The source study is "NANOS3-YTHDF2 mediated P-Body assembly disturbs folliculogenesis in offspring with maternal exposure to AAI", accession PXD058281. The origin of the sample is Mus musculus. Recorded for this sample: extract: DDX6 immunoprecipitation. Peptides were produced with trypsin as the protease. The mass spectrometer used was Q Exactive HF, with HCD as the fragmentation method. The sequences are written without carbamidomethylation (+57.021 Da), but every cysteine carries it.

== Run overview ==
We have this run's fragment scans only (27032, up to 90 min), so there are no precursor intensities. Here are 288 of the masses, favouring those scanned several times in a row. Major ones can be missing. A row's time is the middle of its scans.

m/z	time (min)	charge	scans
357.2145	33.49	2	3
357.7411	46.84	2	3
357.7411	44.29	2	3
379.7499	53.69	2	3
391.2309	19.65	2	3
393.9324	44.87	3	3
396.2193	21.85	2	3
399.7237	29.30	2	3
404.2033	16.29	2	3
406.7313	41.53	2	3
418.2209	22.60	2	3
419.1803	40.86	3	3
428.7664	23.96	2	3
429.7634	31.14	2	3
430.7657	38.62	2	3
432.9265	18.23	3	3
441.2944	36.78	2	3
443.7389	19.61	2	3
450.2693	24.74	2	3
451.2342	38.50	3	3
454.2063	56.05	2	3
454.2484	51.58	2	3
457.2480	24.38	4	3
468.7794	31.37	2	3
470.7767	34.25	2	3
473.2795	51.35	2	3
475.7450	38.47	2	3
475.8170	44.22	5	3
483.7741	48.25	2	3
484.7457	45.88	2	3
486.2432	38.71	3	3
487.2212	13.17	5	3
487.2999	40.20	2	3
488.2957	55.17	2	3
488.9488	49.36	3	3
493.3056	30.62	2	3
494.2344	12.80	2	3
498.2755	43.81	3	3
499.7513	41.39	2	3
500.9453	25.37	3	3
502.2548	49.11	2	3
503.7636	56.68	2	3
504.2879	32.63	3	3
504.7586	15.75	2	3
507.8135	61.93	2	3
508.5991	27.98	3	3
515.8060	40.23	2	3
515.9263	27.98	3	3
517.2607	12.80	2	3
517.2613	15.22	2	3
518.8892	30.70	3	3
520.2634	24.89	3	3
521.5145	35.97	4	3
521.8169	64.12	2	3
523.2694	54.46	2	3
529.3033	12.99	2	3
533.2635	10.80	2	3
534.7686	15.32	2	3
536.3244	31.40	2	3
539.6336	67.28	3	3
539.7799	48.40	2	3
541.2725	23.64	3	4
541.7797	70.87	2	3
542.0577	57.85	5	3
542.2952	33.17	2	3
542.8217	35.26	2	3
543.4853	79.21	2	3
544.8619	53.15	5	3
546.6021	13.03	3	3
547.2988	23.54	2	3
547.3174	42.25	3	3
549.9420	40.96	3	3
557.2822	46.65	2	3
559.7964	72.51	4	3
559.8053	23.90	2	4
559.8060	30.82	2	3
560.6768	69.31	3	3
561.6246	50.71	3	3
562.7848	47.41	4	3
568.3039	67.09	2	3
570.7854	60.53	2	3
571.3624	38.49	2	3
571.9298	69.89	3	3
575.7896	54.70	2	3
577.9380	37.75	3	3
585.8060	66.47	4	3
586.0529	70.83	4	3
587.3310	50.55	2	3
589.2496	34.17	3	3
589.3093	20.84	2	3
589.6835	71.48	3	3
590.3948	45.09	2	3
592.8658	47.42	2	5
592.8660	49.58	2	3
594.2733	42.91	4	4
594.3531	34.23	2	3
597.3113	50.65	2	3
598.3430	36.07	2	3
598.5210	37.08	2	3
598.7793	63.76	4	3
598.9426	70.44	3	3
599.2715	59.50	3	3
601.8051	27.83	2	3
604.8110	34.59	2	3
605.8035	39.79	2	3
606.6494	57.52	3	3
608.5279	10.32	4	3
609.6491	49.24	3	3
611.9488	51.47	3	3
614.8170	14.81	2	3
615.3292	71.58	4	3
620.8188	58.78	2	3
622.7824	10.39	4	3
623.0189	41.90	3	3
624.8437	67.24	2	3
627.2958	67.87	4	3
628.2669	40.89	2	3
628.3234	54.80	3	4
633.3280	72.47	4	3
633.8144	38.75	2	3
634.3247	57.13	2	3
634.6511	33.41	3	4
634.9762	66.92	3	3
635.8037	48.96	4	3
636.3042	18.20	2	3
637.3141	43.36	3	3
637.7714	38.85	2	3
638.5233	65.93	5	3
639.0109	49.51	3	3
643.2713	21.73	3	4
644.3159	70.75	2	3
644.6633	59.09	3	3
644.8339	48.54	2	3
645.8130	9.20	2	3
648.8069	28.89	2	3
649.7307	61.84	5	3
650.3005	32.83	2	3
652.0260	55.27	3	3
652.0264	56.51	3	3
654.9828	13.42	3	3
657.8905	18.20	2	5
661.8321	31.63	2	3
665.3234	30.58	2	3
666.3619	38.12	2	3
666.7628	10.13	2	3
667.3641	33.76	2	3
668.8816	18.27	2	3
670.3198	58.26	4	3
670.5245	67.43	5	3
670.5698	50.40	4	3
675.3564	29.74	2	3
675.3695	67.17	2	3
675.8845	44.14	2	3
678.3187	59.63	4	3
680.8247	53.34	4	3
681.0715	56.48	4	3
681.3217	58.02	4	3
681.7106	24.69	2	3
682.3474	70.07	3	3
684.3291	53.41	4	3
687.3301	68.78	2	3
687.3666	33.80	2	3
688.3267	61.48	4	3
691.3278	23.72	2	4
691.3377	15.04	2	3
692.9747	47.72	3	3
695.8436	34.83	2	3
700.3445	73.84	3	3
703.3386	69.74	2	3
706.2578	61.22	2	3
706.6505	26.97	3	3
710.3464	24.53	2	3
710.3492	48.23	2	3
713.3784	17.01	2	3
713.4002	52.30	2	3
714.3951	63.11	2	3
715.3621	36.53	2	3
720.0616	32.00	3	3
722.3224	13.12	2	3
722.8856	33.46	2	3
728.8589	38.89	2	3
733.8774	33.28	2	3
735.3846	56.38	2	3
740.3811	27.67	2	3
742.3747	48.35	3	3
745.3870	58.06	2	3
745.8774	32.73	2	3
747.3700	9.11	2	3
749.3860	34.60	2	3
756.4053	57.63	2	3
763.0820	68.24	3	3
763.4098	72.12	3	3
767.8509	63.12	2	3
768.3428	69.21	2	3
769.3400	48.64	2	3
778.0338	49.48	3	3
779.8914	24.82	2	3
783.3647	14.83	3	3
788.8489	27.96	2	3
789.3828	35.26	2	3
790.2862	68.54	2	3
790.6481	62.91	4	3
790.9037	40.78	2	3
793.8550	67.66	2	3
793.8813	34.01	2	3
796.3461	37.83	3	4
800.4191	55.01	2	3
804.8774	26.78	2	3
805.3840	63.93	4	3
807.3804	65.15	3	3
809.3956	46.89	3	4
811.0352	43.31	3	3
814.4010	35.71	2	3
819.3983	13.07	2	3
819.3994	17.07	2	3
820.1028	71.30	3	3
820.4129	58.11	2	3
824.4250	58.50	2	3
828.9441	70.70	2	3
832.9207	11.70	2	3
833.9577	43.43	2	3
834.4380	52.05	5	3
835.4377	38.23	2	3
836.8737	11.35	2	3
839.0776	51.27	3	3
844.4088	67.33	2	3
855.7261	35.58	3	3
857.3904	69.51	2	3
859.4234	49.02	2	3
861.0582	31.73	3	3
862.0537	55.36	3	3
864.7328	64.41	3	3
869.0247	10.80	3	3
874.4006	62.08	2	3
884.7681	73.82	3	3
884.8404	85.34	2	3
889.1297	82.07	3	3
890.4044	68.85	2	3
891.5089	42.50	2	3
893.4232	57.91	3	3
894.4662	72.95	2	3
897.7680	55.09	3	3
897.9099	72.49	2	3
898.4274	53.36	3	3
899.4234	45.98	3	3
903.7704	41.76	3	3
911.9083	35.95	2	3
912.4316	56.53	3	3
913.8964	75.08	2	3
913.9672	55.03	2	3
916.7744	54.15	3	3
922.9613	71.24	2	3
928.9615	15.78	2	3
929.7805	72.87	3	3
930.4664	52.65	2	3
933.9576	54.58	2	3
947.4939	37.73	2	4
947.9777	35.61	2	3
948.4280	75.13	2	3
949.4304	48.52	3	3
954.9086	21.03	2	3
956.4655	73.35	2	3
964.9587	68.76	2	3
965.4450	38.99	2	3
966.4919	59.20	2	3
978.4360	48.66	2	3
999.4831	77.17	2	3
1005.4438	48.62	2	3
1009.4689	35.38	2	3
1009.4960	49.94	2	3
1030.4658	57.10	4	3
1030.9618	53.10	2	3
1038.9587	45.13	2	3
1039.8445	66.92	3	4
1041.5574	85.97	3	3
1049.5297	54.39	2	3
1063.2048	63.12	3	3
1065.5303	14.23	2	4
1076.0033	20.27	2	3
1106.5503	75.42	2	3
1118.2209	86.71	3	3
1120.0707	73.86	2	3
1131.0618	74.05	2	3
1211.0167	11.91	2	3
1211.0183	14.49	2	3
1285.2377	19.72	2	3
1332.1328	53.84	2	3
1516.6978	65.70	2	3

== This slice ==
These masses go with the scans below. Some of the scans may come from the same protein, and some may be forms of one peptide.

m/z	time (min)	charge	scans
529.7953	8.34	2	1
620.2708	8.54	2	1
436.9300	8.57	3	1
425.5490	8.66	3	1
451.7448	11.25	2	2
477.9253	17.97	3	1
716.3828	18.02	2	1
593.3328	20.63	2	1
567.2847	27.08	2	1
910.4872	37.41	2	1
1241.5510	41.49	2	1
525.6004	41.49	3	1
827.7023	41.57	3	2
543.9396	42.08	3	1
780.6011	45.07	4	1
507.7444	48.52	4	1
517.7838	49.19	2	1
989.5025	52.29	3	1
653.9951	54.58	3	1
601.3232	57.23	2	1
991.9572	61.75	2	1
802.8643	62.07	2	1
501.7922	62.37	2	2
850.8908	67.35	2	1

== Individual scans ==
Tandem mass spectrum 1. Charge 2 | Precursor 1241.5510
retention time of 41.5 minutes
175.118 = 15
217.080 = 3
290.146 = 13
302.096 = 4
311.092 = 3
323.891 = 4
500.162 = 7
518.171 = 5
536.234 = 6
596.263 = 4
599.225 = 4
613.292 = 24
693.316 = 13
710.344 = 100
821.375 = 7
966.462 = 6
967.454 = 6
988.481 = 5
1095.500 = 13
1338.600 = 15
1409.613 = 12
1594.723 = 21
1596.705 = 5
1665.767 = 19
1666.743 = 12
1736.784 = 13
Peak identities: 175.118 y1, 290.146 y2, 613.292 y5, 710.344 y6, 966.462 y8, 1095.500 y9, 1338.600 y11, 1594.723 y14, 1665.767 y15, 1736.784 y16, 217.080 b2, 518.171 b5, 596.263 y5-NH3, 693.316 y6-NH3, 821.375 y7-NH3, 500.162 b5-H2O, 599.225 b6-H2O, 302.096 int EGD, 536.234 int PPPED
Candidate: SEEGDVQAAGQAGWEQQPPPEDR picked at isotope +1 [0.99]
From: Zygote arrest protein 1 (Zar1, Q80SU3)

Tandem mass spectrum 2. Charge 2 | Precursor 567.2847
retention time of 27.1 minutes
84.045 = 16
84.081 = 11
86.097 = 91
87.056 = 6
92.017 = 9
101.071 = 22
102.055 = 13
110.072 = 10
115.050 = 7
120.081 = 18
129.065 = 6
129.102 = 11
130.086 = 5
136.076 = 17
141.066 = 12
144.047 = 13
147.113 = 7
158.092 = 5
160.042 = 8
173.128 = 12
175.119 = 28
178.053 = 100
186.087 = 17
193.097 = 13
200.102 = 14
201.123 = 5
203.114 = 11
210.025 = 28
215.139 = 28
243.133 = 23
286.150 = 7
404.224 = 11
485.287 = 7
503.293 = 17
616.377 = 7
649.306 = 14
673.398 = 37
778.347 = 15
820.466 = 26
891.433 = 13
Peak identities: 175.119 y1, 649.306 y5, 778.347 y6, 891.433 y7, 243.133 b2, 158.092 y1-NH3, 215.139 a2, 84.045 immonium E-H2O, 86.097 immonium L/I, 87.056 immonium N, 102.055 immonium E
Candidate: LEIESNICR [0.99]
From: A-kinase anchor protein 10, mitochondrial (Akap10, O88845)

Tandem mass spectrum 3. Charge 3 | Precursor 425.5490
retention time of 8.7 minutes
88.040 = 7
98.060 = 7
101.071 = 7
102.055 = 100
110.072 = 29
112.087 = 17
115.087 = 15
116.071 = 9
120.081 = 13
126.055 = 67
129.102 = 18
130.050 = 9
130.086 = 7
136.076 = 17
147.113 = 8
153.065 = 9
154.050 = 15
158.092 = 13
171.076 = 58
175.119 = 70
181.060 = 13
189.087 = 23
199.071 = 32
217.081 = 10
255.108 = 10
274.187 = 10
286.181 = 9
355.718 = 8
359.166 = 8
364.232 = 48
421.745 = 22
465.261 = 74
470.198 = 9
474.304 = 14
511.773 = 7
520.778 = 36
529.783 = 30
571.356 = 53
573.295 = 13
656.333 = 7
Peak identities: 175.119 y1, 274.187 y2, 474.304 y4, 571.356 y5, 286.181 y5^2, 364.232 y6^2, 421.745 y7^2, 465.261 y8^2, 529.783 y9^2, 573.295 y10^2, 217.081 b2, 158.092 y1-NH3, 355.718 y6-NH3^2, 520.778 y9-H2O^2, 199.071 b2-H2O, 102.055 a1, 189.087 a2, 359.166 int SDR, 88.040 immonium D, 112.087 immonium R-NH3
Candidate: ESESDRPSLVR [0.99]
From: Eukaryotic translation initiation factor 4E transporter (Eif4enif1, Q9EST3)

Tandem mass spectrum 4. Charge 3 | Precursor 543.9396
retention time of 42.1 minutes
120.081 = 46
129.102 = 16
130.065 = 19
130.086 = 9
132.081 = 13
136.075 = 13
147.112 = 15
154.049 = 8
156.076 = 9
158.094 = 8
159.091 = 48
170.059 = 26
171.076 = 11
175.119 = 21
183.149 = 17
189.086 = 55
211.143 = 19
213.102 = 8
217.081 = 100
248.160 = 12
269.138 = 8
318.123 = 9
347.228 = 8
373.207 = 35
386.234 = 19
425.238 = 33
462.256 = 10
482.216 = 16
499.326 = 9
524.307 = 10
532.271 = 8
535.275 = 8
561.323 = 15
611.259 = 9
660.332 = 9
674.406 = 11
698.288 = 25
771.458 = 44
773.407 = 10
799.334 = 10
Peak identities: 175.119 y1, 482.216 y3, 611.259 y4, 698.288 y5, 799.334 y6, 499.326 b5, 158.094 y1-NH3, 318.123 y2-NH3, 120.081 immonium F
Candidate: KGTIVFNATSEFCR [0.90]
From: U4/U6.U5 tri-snRNP-associated protein 1 (Sart1, Q9Z315)
Likely interfering peptide: SEVPLVDVTK (2+), giving 147.112 y1, 217.081 b2, 248.160 y2, 347.228 y3, 462.256 y4, 561.323 y5, 674.406 y6, 771.458 y7

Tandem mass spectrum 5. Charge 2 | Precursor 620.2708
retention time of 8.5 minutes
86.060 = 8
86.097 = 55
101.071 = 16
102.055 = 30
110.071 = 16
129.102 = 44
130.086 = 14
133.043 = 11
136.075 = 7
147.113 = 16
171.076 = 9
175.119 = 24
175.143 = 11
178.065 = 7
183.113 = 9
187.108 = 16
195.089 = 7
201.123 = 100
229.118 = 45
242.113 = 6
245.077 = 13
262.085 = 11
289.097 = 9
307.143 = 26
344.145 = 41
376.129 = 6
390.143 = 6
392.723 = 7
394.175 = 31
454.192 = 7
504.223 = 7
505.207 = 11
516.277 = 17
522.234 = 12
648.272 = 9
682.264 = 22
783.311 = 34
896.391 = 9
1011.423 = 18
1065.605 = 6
Peak identities: 147.113 y1, 307.143 y2, 394.175 y3, 522.234 y4, 682.264 y5, 783.311 y6, 896.391 y7, 1011.423 y8, 229.118 b2, 344.145 b3, 129.102 y1-H2O, 130.086 y1-NH3, 504.223 y4-H2O, 505.207 y4-NH3, 201.123 a2, 245.077 int ED, 262.085 int TC, 289.097 int CQ, 376.129 int CQS, 390.143 int TCQ, 86.097 immonium L/I, 101.071 immonium Q, 102.055 immonium E, 133.043 immonium C(cam)
Candidate: VEDITCQSCK [0.99]
From: Zygote arrest protein 1 (Zar1, Q80SU3)

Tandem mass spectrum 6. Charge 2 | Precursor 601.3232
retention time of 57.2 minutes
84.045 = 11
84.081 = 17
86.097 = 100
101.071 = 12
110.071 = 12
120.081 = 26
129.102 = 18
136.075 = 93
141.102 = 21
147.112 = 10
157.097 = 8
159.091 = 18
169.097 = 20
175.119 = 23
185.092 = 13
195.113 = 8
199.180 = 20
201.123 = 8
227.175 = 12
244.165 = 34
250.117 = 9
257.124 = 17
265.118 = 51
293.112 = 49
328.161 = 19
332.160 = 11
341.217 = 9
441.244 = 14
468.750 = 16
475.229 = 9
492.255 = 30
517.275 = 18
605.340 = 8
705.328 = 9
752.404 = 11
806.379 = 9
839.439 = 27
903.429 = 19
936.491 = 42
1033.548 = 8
Peak identities: 175.119 y1, 492.255 y4, 605.340 y5, 752.404 y6, 839.439 y7, 936.491 y8, 468.750 y8^2, 1033.548 y9, 517.275 y9^2, 169.097 b2, 475.229 y4-NH3, 141.102 a2, 157.097 int PS-CO, 185.092 int PS, 195.113 int PP, 332.160 int PSF, 86.097 immonium L/I, 120.081 immonium F, 136.075 immonium Y
Candidate: PAPPSFLPGYR [0.99]
From: Zygote arrest protein 1 (Zar1, Q80SU3)

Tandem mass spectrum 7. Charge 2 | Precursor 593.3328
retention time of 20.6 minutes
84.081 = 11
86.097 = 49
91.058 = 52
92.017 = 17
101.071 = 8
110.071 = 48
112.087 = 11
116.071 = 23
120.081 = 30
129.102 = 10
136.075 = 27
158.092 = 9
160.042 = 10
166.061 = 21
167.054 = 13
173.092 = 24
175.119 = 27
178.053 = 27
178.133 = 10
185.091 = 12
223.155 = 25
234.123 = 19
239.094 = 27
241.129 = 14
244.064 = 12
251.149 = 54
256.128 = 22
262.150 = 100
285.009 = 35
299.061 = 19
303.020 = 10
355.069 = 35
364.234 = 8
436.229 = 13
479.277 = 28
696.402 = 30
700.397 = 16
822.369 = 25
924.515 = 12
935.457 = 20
Peak identities: 175.119 y1, 262.150 y2, 700.397 y6, 479.277 y8^2, 696.402 b6, 924.515 b8, 158.092 y1-NH3, 86.097 immonium L/I, 112.087 immonium R-NH3
Candidate: LDTRPILDSR [0.99]
From: Cytoplasmic polyadenylation element-binding protein 1 (Cpeb1, P70166)
Likely interfering peptide: LHLSSPDNFR (2+), giving 251.149 b2, 364.234 b3, 436.229 y3, 822.369 y7, 935.457 y8

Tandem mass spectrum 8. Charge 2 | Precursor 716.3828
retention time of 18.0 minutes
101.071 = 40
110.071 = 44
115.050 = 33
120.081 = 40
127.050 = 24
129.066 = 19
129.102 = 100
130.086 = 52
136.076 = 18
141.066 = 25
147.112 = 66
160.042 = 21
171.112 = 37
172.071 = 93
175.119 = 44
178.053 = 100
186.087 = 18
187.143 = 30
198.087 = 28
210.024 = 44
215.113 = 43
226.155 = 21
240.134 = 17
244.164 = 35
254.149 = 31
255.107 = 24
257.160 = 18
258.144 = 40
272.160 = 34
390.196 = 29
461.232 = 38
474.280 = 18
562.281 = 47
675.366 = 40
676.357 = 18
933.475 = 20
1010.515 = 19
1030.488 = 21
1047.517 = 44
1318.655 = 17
Peak identities: 147.112 y1, 933.475 y7, 1047.517 y8, 171.112 b2, 272.160 b3, 1010.515 b9, 129.102 y1-H2O, 130.086 y1-NH3, 257.160 y2-H2O, 258.144 y2-NH3, 1030.488 y8-NH3, 254.149 b3-H2O, 244.164 a3, 101.071 immonium Q, 120.081 immonium F
Candidate: LGTINERPEFQK [0.99]
From: PAN2-PAN3 deadenylation complex subunit Pan3 (Pan3, Q640Q5)

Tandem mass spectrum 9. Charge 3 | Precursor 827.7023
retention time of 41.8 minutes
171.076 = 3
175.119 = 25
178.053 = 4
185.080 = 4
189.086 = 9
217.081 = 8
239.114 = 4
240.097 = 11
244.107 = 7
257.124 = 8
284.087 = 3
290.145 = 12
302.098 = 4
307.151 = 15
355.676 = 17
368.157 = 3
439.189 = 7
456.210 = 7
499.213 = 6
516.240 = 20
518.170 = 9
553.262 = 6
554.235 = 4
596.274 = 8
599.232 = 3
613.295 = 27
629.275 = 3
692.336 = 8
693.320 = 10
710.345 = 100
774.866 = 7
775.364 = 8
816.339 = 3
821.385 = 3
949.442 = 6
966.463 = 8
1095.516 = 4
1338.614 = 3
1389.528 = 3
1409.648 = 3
Peak identities: 175.119 y1, 290.145 y2, 516.240 y4, 613.295 y5, 307.151 y5^2, 710.345 y6, 355.676 y6^2, 966.463 y8, 1095.516 y9, 1338.614 y11, 1409.648 y12, 217.081 b2, 518.170 b5, 816.339 b8, 499.213 y4-NH3, 596.274 y5-NH3, 692.336 y6-H2O, 693.320 y6-NH3, 821.385 y7-NH3, 949.442 y8-NH3, 599.232 b6-H2O, 189.086 a2, 244.107 int GW, 257.124 int QQ, 284.087 int EGD-H2O, 302.098 int EGD
Candidate: SEEGDVQAAGQAGWEQQPPPEDR [0.99]
From: Zygote arrest protein 1 (Zar1, Q80SU3)

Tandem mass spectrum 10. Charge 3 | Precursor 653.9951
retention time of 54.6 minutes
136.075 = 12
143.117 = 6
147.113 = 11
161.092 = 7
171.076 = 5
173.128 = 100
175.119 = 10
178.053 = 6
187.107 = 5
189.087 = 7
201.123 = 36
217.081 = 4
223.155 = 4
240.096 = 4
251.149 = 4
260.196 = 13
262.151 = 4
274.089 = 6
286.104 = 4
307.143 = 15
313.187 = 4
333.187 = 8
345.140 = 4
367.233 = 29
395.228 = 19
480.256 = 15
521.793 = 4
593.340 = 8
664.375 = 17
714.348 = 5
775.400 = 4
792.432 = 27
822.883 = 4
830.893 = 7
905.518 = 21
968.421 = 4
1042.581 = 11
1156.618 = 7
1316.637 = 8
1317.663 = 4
Peak identities: 175.119 y1, 262.151 y2, 333.187 y3, 480.256 y4, 593.340 y5, 664.375 y6, 792.432 y7, 905.518 y8, 1042.581 y9, 521.793 y9^2, 1156.618 y10, 830.893 y14^2, 201.123 b2, 775.400 y7-NH3, 714.348 y12-NH3^2, 173.128 a2, 187.107 int VS, 189.087 int SE-CO, 217.081 int SE, 223.155 int HL-CO, 251.149 int HL, 313.187 int LQA, 345.140 int SEQ
Candidate: TVVSEQCNHLQAIFASR [0.99]
From: Glypican-4 (Gpc4, P51655)

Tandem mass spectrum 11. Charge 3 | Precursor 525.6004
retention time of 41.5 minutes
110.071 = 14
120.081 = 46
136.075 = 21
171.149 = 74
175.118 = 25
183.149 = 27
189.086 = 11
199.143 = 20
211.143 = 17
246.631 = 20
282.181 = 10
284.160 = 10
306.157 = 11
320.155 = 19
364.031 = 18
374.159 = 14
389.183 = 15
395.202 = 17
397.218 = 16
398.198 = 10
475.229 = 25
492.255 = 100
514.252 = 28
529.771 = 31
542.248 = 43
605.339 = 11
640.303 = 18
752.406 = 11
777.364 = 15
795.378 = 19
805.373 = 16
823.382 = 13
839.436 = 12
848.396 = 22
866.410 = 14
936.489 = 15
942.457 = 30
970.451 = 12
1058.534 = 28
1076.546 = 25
Compared with scan 6, this peptide measures about 373.15 Da heavier. The peaks in common include that scan's y1, y4, y5, y6, y7 and y8. Shifted by that mass: scan 6's b2 to 542.248 (b5 here).
Peak identities: 175.118 y1, 395.202 y3, 492.255 y4, 246.631 y4^2, 605.339 y5, 752.406 y6, 839.436 y7, 936.489 y8, 374.159 b3, 542.248 b5, 320.155 b6^2, 823.382 b8, 970.451 b9, 475.229 y4-NH3, 805.373 b8-H2O, 514.252 a5, 942.457 a9, 183.149 int LP-CO, 211.143 int LP, 120.081 immonium F, 136.075 immonium Y
Candidate: GCRPAPPSFLPGYR [0.99]
From: Zygote arrest protein 1 (Zar1, Q80SU3)

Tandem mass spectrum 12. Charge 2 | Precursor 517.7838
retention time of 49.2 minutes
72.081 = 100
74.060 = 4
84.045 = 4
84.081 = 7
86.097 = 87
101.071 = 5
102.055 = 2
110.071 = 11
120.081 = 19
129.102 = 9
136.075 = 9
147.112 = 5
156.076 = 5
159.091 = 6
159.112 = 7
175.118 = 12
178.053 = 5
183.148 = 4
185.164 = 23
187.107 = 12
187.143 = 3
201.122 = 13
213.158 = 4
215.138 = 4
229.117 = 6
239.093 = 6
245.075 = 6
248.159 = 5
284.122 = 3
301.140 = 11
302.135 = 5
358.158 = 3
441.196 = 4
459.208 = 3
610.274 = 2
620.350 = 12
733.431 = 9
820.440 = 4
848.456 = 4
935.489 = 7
Peak identities: 175.118 y1, 620.350 y5, 733.431 y6, 848.456 y7, 935.489 y8, 187.107 b2, 302.135 b3, 284.122 b3-H2O, 159.112 a2, 201.122 int DL-CO, 229.117 int DL, 72.081 immonium V, 84.045 immonium Q-NH3, 86.097 immonium L/I, 101.071 immonium Q, 120.081 immonium F
Candidate: VSDLGQFIR [0.99]
From: A-kinase anchor protein 10, mitochondrial (Akap10, O88845)

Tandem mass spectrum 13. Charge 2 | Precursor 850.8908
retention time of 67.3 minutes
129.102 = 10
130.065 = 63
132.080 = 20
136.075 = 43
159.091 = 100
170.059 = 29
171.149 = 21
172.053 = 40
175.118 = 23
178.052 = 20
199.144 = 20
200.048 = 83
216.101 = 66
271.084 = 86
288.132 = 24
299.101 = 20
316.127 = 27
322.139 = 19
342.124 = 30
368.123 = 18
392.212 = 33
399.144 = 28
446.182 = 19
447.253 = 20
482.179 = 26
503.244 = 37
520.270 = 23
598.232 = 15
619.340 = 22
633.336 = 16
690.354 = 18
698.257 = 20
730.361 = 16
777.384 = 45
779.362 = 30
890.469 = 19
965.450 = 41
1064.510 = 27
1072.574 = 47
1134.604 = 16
Peak identities: 392.212 y4, 520.270 y5, 619.340 y6, 779.362 y7, 965.450 y8, 1064.510 y9, 316.127 b2, 129.102 y1-H2O, 503.244 y5-NH3, 288.132 a2, 322.139 int SAY, 446.182 int VWC, 136.075 immonium Y, 159.091 immonium W
Candidate: WESAYVWCVQGTSK [0.99]
From: Zygote arrest protein 1 (Zar1, Q80SU3)

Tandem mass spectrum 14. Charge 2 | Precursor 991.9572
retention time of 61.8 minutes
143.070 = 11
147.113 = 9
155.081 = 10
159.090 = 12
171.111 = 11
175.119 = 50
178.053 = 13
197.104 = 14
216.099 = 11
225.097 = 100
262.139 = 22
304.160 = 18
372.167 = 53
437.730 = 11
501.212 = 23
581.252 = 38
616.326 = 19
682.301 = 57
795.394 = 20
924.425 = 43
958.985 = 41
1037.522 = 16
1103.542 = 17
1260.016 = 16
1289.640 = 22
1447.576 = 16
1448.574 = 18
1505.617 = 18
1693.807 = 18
Peak identities: 147.113 y1, 262.139 y2, 581.252 y5, 682.301 y6, 795.394 y7, 924.425 y8, 1037.522 y9, 216.099 b3
Candidate: SAGPTSQSETIELTGFDDK [0.90]
From: Eukaryotic translation initiation factor 4E transporter (Eif4enif1, Q9EST3)

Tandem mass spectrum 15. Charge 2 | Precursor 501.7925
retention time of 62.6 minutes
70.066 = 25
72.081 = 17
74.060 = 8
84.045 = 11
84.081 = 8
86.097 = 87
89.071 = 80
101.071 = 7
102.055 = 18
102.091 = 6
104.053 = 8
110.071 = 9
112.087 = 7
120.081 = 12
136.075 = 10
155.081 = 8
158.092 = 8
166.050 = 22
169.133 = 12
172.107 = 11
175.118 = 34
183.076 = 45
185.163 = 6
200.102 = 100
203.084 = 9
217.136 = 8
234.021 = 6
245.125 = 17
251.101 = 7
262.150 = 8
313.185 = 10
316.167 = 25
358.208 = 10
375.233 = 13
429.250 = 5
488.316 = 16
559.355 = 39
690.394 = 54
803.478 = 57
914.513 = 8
Peak identities: 175.118 y1, 262.150 y2, 375.233 y3, 488.316 y4, 559.355 y5, 690.394 y6, 803.478 y7, 200.102 b2, 313.185 b3, 158.092 y1-NH3, 245.125 y2-NH3, 358.208 y3-NH3, 914.513 y8-NH3, 183.076 b2-NH3, 172.107 a2, 203.084 int MA, 316.167 int LMA, 429.250 int LMAL, 84.045 immonium Q-NH3, 86.097 immonium L/I, 101.071 immonium Q, 104.053 immonium M, 112.087 immonium R-NH3
Candidate: AQLMALLSR [0.99]
From: Zygote arrest protein 1 (Zar1, Q80SU3)

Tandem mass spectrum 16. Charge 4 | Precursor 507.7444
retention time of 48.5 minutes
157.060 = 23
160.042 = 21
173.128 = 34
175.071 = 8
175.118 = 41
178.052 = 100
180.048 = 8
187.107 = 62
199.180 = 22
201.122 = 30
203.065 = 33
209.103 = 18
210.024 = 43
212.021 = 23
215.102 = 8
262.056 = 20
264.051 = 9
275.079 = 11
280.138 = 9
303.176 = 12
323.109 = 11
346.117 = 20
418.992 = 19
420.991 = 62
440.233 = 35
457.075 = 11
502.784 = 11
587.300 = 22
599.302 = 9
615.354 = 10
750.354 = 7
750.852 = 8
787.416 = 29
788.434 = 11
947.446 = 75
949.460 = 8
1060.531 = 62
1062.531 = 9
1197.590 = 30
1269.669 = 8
Peak identities: 175.118 y1, 303.176 y2, 440.233 y3, 587.300 y4, 787.416 y6, 947.446 y7, 1060.531 y8, 1197.590 y9, 599.302 y9^2, 750.354 y12^2, 201.122 b2, 173.128 a2, 280.138 int AAH, 346.117 int NCA, 750.852 y12^2 M+1
Candidate: LSDVNCAAHLCSLFHQR [0.99]
From: Regulator of nonsense transcripts 2 (Upf2, A2AT37)

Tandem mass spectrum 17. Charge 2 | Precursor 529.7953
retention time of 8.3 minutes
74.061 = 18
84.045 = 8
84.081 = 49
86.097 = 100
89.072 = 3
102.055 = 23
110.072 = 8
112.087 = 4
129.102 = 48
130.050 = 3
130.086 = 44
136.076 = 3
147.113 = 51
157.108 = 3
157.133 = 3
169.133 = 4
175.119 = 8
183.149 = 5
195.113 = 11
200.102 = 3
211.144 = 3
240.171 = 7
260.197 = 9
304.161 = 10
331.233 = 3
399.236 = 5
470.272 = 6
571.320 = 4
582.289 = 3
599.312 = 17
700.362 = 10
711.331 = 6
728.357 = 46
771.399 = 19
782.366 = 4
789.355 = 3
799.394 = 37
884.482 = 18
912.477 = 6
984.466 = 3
Peak identities: 147.113 y1, 260.197 y2, 331.233 y3, 399.236 b3, 470.272 b4, 599.312 b5, 728.357 b6, 799.394 b7, 912.477 b8, 129.102 y1-H2O, 130.086 y1-NH3, 582.289 b5-NH3, 711.331 b6-NH3, 782.366 b7-NH3, 571.320 a5, 700.362 a6, 771.399 a7, 884.482 a8, 84.045 immonium E-H2O, 84.081 immonium K-NH3, 86.097 immonium L/I, 102.055 immonium E, 112.087 immonium R-NH3
Candidate: RIEAEEAIK [0.99]
From: ELAV-like protein 2 (Elavl2, Q60899) (or a close relative)

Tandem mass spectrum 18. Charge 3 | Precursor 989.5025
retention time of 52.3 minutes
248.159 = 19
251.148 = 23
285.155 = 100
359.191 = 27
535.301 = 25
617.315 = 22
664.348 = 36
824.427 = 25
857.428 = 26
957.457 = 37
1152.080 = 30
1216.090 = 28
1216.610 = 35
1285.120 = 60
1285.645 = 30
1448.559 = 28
Peak identities: 248.159 y2, 1152.080 y19^2, 1216.610 y20^2, 1285.120 y21^2, 285.155 b3, 535.301 b5, 664.348 b6, 359.191 y3-H2O, 617.315 y5-NH3
Candidate: VGQLHEVLVRPDQ[Deamidated]LELTEDCKEETK [0.25] or VGQLHEVLVRPDQLELTEDCKEETK picked at isotope +1 [0.25] or another sequence or form [0.50]
The 1 Da shift has two readings: isotope or deamidation.
From: Epithelial splicing regulatory protein 1 (Esrp1, Q3US41), if the peptide is right

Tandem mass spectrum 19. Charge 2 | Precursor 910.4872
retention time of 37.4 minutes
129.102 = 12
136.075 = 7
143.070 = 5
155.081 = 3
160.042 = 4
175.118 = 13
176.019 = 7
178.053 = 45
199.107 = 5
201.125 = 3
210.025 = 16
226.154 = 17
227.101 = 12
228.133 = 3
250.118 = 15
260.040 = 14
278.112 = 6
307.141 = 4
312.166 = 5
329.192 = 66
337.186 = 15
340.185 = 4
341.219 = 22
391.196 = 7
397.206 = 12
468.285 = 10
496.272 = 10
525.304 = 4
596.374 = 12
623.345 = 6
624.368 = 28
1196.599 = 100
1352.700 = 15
Peak identities: 175.118 y1, 329.192 y3, 1196.599 y14, 1352.700 y16, 226.154 b2, 468.285 b4, 525.304 b5, 624.368 b6, 312.166 y3-NH3, 337.186 b3-H2O, 596.374 a6, 155.081 int PG, 199.107 int PE-CO, 227.101 int PE, 228.133 int GGL, 340.185 int PEL, 397.206 int PELG, 496.272 int PELGV
Candidate: KPELGVPGAATAGGGLDGPR [0.90]
From: PAN2-PAN3 deadenylation complex subunit Pan3 (Pan3, Q640Q5)

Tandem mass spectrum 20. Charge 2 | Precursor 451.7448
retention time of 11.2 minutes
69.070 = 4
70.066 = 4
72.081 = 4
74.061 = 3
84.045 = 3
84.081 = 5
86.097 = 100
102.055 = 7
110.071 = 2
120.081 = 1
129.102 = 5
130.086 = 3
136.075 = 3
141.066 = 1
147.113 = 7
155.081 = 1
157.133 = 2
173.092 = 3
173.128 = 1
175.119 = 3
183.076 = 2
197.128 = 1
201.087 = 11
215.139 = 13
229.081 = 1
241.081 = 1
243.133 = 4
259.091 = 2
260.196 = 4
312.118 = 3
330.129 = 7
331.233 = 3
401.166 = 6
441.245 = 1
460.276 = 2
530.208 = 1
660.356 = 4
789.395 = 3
Against scan 17, the neutral mass is about 156.10 Da lighter. Shared peaks include scan 17's y1, y2 and y3. Moved by the same mass: that scan's b3 to 243.133 (b2 here).
Peak identities: 147.113 y1, 260.196 y2, 331.233 y3, 460.276 y4, 660.356 y6, 789.395 y7, 243.133 b2, 129.102 y1-H2O, 130.086 y1-NH3, 215.139 a2, 173.092 int EA-CO, 183.076 int EA-H2O, 201.087 int EA, 241.081 int EE-H2O, 259.091 int EE, 312.118 int EAE-H2O, 330.129 int EAE, 401.166 int AEEA, 84.045 immonium E-H2O, 84.081 immonium K-NH3, 86.097 immonium L/I, 102.055 immonium E
Candidate: IEAEEAIK [0.99]
From: ELAV-like protein 2 (Elavl2, Q60899) (or a close relative)

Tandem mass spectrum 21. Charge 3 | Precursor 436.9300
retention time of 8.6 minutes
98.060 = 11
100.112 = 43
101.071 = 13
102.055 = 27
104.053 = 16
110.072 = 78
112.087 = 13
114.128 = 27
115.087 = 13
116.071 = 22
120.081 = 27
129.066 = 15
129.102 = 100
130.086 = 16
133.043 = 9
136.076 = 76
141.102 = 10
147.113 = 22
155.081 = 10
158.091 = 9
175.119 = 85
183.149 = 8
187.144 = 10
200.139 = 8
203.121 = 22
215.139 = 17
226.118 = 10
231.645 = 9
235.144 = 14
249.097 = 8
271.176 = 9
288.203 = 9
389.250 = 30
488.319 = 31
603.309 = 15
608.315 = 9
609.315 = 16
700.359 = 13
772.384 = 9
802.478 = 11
Peak identities: 175.119 y1, 288.203 y2, 389.250 y3, 488.319 y4, 802.478 y7, 158.091 y1-NH3, 271.176 y2-NH3, 101.071 immonium Q, 110.072 immonium H, 112.087 immonium R-NH3
Candidate: KIQHSNIVTLR [0.99]
From: PAN2-PAN3 deadenylation complex subunit Pan3 (Pan3, Q640Q5)

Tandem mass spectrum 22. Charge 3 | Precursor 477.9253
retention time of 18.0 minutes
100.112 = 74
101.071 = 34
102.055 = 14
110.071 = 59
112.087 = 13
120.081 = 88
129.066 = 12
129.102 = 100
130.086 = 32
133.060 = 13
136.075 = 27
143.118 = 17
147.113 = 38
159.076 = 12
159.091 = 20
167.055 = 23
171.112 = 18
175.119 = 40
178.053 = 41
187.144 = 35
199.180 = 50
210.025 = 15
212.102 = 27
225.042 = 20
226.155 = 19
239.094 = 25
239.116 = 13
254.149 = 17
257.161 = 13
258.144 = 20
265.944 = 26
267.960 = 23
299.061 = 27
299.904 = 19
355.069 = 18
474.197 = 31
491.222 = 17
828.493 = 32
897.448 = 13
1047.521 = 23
The same neutral mass as scan 8, at another charge and at about the same time. The peaks in common include that scan's b2, y1 and y8.
Peak identities: 147.113 y1, 1047.521 y8, 171.112 b2, 129.102 y1-H2O, 130.086 y1-NH3, 257.161 y2-H2O, 258.144 y2-NH3, 254.149 b3-H2O, 143.118 a2, 101.071 immonium Q, 102.055 immonium E, 112.087 immonium R-NH3, 120.081 immonium F
Candidate: LGTINERPEFQK [0.90]
From: PAN2-PAN3 deadenylation complex subunit Pan3 (Pan3, Q640Q5)

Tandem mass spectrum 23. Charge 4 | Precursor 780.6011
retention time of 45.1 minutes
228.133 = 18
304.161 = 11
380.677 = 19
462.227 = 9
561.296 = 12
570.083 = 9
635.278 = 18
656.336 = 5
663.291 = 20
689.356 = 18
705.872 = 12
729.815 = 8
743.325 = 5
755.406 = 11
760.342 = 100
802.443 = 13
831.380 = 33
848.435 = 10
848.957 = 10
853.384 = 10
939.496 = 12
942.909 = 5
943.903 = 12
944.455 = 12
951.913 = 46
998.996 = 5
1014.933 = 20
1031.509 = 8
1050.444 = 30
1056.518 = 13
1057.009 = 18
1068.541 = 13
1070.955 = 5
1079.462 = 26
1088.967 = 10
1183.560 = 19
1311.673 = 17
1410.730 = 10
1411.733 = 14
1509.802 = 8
Peak identities: 304.161 y2, 663.291 y5, 760.342 y6, 380.677 y6^2, 831.380 y7, 944.455 y8, 1031.509 y9, 1050.444 b10, 729.815 b13^2, 951.913 b17^2, 853.384 b23^3, 743.325 y6-NH3, 942.909 b17-H2O^2, 1079.462 b19-H2O^2
Candidate: RGPGYTSESDHRDELSDWSLAPTEEER [0.90]
From: a variant or close relative of Fragile X messenger ribonucleoprotein 1 (Fmr1, P35922)

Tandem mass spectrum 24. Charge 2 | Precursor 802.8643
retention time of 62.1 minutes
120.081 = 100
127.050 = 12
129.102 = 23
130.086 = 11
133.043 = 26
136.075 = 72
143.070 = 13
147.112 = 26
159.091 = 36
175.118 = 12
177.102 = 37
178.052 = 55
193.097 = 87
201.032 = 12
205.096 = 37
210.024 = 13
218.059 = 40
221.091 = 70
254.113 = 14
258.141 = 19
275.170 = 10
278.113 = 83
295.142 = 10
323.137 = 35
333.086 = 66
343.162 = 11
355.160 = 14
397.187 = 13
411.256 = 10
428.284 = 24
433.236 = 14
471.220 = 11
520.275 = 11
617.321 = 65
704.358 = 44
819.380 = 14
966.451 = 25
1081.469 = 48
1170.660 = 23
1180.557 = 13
Peak identities: 147.112 y1, 275.170 y2, 433.236 y4, 520.275 y5, 617.321 y6, 704.358 y7, 819.380 y8, 966.451 y9, 1081.469 y10, 1180.557 y11, 221.091 b2, 278.113 b3, 129.102 y1-H2O, 130.086 y1-NH3, 258.141 y2-NH3, 193.097 a2, 177.102 int GF-CO, 205.096 int GF, 343.162 int PSSA, 471.220 int PSSAQ, 120.081 immonium F, 136.075 immonium Y
Candidate: GYGFVDFDSPSSAQK [0.99]
From: RNA-binding motif, single-stranded-interacting protein 2 (Rbms2, Q8VC70)

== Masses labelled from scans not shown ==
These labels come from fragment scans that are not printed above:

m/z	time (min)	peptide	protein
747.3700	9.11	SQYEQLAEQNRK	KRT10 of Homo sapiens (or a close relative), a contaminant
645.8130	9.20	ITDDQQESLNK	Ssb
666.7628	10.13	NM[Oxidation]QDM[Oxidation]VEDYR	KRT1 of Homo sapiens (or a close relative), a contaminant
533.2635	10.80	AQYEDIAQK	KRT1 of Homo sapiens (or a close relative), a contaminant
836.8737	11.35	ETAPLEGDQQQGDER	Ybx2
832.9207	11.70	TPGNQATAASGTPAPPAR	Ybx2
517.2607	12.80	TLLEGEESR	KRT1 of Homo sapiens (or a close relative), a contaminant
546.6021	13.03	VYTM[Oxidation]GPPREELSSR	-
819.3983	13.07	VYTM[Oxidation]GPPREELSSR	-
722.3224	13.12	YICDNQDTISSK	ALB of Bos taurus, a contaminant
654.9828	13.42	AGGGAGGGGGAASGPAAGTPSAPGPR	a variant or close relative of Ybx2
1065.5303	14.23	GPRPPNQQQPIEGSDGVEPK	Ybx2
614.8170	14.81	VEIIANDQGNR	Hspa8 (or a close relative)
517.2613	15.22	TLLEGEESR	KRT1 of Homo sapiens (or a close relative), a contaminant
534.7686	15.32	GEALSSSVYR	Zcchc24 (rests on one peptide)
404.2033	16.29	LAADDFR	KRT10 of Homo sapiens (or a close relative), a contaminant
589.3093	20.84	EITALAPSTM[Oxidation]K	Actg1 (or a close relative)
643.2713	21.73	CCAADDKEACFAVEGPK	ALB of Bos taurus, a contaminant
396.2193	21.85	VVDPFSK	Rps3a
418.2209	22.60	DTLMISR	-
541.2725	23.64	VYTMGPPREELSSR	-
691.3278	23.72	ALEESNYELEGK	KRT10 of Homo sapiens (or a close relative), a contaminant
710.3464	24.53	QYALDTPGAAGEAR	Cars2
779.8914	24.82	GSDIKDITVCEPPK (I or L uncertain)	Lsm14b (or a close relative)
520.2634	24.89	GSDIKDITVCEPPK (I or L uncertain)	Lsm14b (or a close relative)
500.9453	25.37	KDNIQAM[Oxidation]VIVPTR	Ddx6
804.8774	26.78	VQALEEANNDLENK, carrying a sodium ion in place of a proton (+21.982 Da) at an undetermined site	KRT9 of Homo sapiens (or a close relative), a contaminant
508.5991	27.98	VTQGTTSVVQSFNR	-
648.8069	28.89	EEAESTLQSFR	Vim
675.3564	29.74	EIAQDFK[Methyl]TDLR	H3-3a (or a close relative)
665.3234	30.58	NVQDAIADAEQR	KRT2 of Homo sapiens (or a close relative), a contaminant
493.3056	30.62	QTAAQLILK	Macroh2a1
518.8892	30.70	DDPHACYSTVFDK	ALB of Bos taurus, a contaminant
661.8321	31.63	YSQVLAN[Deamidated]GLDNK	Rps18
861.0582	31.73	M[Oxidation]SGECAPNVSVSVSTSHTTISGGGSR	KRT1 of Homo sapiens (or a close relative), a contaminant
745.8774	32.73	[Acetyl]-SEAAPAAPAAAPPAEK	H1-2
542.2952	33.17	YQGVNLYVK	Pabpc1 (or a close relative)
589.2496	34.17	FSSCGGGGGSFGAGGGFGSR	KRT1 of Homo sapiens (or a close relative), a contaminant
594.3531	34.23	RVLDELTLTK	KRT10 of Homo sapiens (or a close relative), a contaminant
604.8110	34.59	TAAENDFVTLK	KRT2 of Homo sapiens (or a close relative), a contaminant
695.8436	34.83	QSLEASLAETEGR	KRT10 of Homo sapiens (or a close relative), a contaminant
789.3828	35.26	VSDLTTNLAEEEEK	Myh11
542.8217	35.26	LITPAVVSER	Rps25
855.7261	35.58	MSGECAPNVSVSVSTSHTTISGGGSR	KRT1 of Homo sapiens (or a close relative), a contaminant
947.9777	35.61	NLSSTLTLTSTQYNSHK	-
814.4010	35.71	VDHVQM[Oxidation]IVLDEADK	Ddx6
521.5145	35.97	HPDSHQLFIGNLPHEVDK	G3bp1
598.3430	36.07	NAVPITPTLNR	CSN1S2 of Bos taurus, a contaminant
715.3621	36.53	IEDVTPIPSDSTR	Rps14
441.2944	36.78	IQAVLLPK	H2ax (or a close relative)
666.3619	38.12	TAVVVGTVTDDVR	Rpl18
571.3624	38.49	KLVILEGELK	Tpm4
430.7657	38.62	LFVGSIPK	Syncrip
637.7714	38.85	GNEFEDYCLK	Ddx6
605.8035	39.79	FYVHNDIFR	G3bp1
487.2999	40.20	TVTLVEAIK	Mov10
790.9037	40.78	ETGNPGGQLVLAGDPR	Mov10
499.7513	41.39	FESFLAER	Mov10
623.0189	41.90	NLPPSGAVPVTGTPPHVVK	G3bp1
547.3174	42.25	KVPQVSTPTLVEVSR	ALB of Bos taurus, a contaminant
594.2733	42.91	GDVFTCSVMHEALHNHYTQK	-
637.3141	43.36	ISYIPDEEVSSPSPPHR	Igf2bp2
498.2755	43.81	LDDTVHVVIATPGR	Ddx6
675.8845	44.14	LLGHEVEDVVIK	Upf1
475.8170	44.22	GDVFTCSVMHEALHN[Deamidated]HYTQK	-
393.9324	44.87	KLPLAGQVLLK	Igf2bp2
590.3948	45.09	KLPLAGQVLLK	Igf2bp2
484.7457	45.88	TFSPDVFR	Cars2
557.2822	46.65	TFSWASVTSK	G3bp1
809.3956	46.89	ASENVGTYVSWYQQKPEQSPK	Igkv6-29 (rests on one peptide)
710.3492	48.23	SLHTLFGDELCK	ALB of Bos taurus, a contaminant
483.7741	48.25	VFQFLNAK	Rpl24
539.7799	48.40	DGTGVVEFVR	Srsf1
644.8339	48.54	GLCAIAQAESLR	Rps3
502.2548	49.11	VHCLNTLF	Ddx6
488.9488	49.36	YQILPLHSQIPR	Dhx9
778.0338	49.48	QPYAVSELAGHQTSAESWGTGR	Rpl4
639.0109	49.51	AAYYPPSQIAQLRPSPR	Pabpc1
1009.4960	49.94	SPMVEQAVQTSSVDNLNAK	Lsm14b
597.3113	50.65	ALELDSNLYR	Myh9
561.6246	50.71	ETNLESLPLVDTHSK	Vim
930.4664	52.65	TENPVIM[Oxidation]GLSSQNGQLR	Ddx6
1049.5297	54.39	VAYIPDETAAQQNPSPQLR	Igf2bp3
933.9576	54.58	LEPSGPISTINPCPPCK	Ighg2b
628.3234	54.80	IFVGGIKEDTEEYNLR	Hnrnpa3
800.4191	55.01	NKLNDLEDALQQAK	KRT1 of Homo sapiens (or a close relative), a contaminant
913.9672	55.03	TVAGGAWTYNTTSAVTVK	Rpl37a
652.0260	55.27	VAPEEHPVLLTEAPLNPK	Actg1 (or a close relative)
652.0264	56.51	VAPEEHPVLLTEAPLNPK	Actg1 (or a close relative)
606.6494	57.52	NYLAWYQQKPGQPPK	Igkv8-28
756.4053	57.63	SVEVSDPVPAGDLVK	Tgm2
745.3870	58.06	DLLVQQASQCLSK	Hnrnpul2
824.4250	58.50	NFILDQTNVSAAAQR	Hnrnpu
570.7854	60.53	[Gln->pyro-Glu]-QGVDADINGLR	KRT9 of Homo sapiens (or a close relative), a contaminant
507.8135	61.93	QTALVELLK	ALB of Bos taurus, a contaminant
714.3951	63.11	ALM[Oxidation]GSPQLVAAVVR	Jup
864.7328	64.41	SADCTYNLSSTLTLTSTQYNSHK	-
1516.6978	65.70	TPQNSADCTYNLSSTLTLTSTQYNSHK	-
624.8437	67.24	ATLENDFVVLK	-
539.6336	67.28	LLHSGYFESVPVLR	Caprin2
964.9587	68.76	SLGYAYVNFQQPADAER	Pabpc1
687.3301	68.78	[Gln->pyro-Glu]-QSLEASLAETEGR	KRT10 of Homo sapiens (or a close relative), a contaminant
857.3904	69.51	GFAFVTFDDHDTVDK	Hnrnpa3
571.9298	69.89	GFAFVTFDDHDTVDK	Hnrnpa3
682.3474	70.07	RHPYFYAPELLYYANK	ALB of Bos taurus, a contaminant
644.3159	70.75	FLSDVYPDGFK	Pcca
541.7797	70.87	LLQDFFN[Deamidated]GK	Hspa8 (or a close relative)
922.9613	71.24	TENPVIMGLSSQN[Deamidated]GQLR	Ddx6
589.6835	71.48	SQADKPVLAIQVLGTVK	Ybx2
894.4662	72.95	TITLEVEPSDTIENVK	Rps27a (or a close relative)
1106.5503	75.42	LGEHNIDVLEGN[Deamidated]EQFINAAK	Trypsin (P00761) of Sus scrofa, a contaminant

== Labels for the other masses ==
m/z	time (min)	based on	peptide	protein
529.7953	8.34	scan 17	RIEAEEAIK	Elavl2 (or a close relative)
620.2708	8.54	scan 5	VEDITCQSCK	Zar1
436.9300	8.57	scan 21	KIQHSNIVTLR	Pan3
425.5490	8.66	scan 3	ESESDRPSLVR	Eif4enif1
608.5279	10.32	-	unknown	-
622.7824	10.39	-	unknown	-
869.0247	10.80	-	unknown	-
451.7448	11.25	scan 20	IEAEEAIK	Elavl2 (or a close relative)
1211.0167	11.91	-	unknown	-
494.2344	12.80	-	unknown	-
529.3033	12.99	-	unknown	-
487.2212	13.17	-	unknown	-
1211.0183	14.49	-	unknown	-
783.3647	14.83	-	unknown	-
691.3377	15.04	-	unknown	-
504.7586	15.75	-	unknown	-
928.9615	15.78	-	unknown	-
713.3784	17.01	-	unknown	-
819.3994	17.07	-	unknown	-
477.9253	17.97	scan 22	LGTINERPEFQK	Pan3
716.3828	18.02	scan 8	LGTINERPEFQK	Pan3
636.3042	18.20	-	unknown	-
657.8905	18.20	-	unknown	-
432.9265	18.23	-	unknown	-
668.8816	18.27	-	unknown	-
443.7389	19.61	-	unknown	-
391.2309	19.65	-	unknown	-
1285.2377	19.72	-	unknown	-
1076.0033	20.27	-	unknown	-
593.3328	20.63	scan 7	LDTRPILDSR	Cpeb1
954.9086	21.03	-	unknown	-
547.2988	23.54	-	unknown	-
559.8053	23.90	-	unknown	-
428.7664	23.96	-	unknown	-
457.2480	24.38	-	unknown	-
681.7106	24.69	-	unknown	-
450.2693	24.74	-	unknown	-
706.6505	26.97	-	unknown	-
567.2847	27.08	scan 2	LEIESNICR	Akap10
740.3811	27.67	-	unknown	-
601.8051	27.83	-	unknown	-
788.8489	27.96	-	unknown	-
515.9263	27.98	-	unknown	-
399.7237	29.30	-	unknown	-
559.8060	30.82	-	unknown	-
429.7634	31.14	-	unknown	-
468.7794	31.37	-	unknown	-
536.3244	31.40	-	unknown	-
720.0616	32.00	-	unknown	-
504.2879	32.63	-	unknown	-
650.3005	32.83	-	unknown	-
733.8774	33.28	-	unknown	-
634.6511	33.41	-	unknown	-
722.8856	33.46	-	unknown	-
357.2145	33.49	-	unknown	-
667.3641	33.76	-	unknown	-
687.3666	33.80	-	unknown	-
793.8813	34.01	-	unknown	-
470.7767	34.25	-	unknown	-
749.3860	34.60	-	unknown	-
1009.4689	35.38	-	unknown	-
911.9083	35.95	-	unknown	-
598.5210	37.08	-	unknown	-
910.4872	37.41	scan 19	KPELGVPGAATAGGGLDGPR	Pan3
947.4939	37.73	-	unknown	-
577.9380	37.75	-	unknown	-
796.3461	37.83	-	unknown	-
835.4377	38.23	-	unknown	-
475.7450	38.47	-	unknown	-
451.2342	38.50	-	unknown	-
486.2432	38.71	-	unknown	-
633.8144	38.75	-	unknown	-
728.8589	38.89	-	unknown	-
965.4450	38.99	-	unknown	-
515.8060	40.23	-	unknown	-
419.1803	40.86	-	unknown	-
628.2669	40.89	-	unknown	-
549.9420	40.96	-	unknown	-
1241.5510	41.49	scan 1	SEEGDVQAAGQAGWEQQPPPEDR picked at isotope +1	Zar1
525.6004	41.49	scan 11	GCRPAPPSFLPGYR	Zar1
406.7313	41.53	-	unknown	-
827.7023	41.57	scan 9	SEEGDVQAAGQAGWEQQPPPEDR	Zar1
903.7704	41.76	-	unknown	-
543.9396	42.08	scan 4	KGTIVFNATSEFCR	Sart1
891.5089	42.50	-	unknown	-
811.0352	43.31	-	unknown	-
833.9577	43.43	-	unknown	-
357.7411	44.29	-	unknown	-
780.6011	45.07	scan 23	RGPGYTSESDHRDELSDWSLAPTEEER	a variant or close relative of Fmr1
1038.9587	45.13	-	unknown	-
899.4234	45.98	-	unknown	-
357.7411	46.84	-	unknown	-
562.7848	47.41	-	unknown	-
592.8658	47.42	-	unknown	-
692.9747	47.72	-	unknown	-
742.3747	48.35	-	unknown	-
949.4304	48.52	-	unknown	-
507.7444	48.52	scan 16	LSDVNCAAHLCSLFHQR	Upf2
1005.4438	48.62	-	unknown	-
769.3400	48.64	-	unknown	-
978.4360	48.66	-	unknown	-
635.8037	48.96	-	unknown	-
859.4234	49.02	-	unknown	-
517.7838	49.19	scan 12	VSDLGQFIR	Akap10
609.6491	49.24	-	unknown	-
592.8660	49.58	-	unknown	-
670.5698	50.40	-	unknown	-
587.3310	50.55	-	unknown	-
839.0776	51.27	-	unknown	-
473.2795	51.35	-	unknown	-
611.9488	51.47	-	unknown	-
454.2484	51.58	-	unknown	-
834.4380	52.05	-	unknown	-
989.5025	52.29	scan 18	VGQLHEVLVRPDQ[Deamidated]LELTEDCKEETK (only a guess)	Esrp1, if the peptide is right
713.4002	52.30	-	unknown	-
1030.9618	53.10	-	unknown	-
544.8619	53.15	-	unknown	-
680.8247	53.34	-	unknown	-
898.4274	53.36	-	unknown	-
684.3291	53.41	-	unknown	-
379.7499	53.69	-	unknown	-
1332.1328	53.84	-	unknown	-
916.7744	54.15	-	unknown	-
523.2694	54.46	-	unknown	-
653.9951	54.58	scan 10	TVVSEQCNHLQAIFASR	Gpc4
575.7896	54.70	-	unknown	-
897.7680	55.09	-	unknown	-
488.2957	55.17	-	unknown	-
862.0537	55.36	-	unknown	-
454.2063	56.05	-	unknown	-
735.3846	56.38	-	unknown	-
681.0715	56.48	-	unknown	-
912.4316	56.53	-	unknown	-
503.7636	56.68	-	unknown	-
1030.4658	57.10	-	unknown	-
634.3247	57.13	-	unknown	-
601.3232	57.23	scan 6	PAPPSFLPGYR	Zar1
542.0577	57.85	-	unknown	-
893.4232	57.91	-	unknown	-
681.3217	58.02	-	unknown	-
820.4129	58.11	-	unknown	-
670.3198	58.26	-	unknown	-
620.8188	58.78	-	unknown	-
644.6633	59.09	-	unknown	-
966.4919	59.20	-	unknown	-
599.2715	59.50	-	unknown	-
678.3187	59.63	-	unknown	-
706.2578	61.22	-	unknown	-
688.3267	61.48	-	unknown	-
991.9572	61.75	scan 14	SAGPTSQSETIELTGFDDK	Eif4enif1
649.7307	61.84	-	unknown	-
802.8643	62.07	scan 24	GYGFVDFDSPSSAQK	Rbms2
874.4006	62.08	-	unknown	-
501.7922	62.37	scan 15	AQLMALLSR	Zar1
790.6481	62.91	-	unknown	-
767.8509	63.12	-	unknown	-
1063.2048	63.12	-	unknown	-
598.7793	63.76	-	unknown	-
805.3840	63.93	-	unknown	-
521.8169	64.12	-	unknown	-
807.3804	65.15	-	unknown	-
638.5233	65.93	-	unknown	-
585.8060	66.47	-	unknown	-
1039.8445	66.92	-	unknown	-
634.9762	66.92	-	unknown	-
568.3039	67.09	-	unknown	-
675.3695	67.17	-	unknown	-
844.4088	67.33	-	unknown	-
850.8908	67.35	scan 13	WESAYVWCVQGTSK	Zar1
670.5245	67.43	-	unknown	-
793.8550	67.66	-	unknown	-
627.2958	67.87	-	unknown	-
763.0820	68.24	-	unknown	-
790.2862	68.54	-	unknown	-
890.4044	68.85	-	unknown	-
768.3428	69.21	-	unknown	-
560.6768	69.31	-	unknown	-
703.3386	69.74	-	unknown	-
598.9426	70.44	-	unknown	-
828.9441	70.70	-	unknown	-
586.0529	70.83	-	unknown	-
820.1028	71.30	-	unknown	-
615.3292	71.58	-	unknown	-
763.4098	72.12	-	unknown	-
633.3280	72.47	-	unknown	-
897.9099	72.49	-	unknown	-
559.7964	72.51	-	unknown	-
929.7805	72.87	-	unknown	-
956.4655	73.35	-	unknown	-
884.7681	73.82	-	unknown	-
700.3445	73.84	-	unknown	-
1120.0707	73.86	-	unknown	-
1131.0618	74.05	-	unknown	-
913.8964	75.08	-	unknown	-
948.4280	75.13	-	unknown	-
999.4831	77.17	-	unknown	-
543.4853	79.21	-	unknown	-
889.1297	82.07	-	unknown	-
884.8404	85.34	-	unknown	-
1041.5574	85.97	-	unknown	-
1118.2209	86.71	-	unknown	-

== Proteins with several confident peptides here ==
- Scans 1, 5, 6, 9, 11, 13 and 15: 6 peptides of Zygote arrest protein 1 (Zar1, Q80SU3). These scans cover residues 30-43, 57-65, 186-208, 276-289 and 308-317 of its 361 residues.
- Scans 2 and 12: 2 peptides of A-kinase anchor protein 10, mitochondrial (Akap10, O88845). These scans cover residues 459-467 and 591-599 of its 662 residues.
- Scans 3 and 14: 2 peptides of Eukaryotic translation initiation factor 4E transporter (Eif4enif1, Q9EST3). These scans cover residues 85-95 and 222-240 of its 983 residues.
- Scans 8, 19, 21 and 22: 3 peptides of PAN2-PAN3 deadenylation complex subunit Pan3 (Pan3, Q640Q5). These scans cover residues 122-141, 542-552 and 787-798 of its 887 residues.
- Scans 17 and 20: 2 peptides of ELAV-like protein 2 (Elavl2, Q60899). These scans cover residues 176-184 of its 360 residues. Each could also come from a close relative.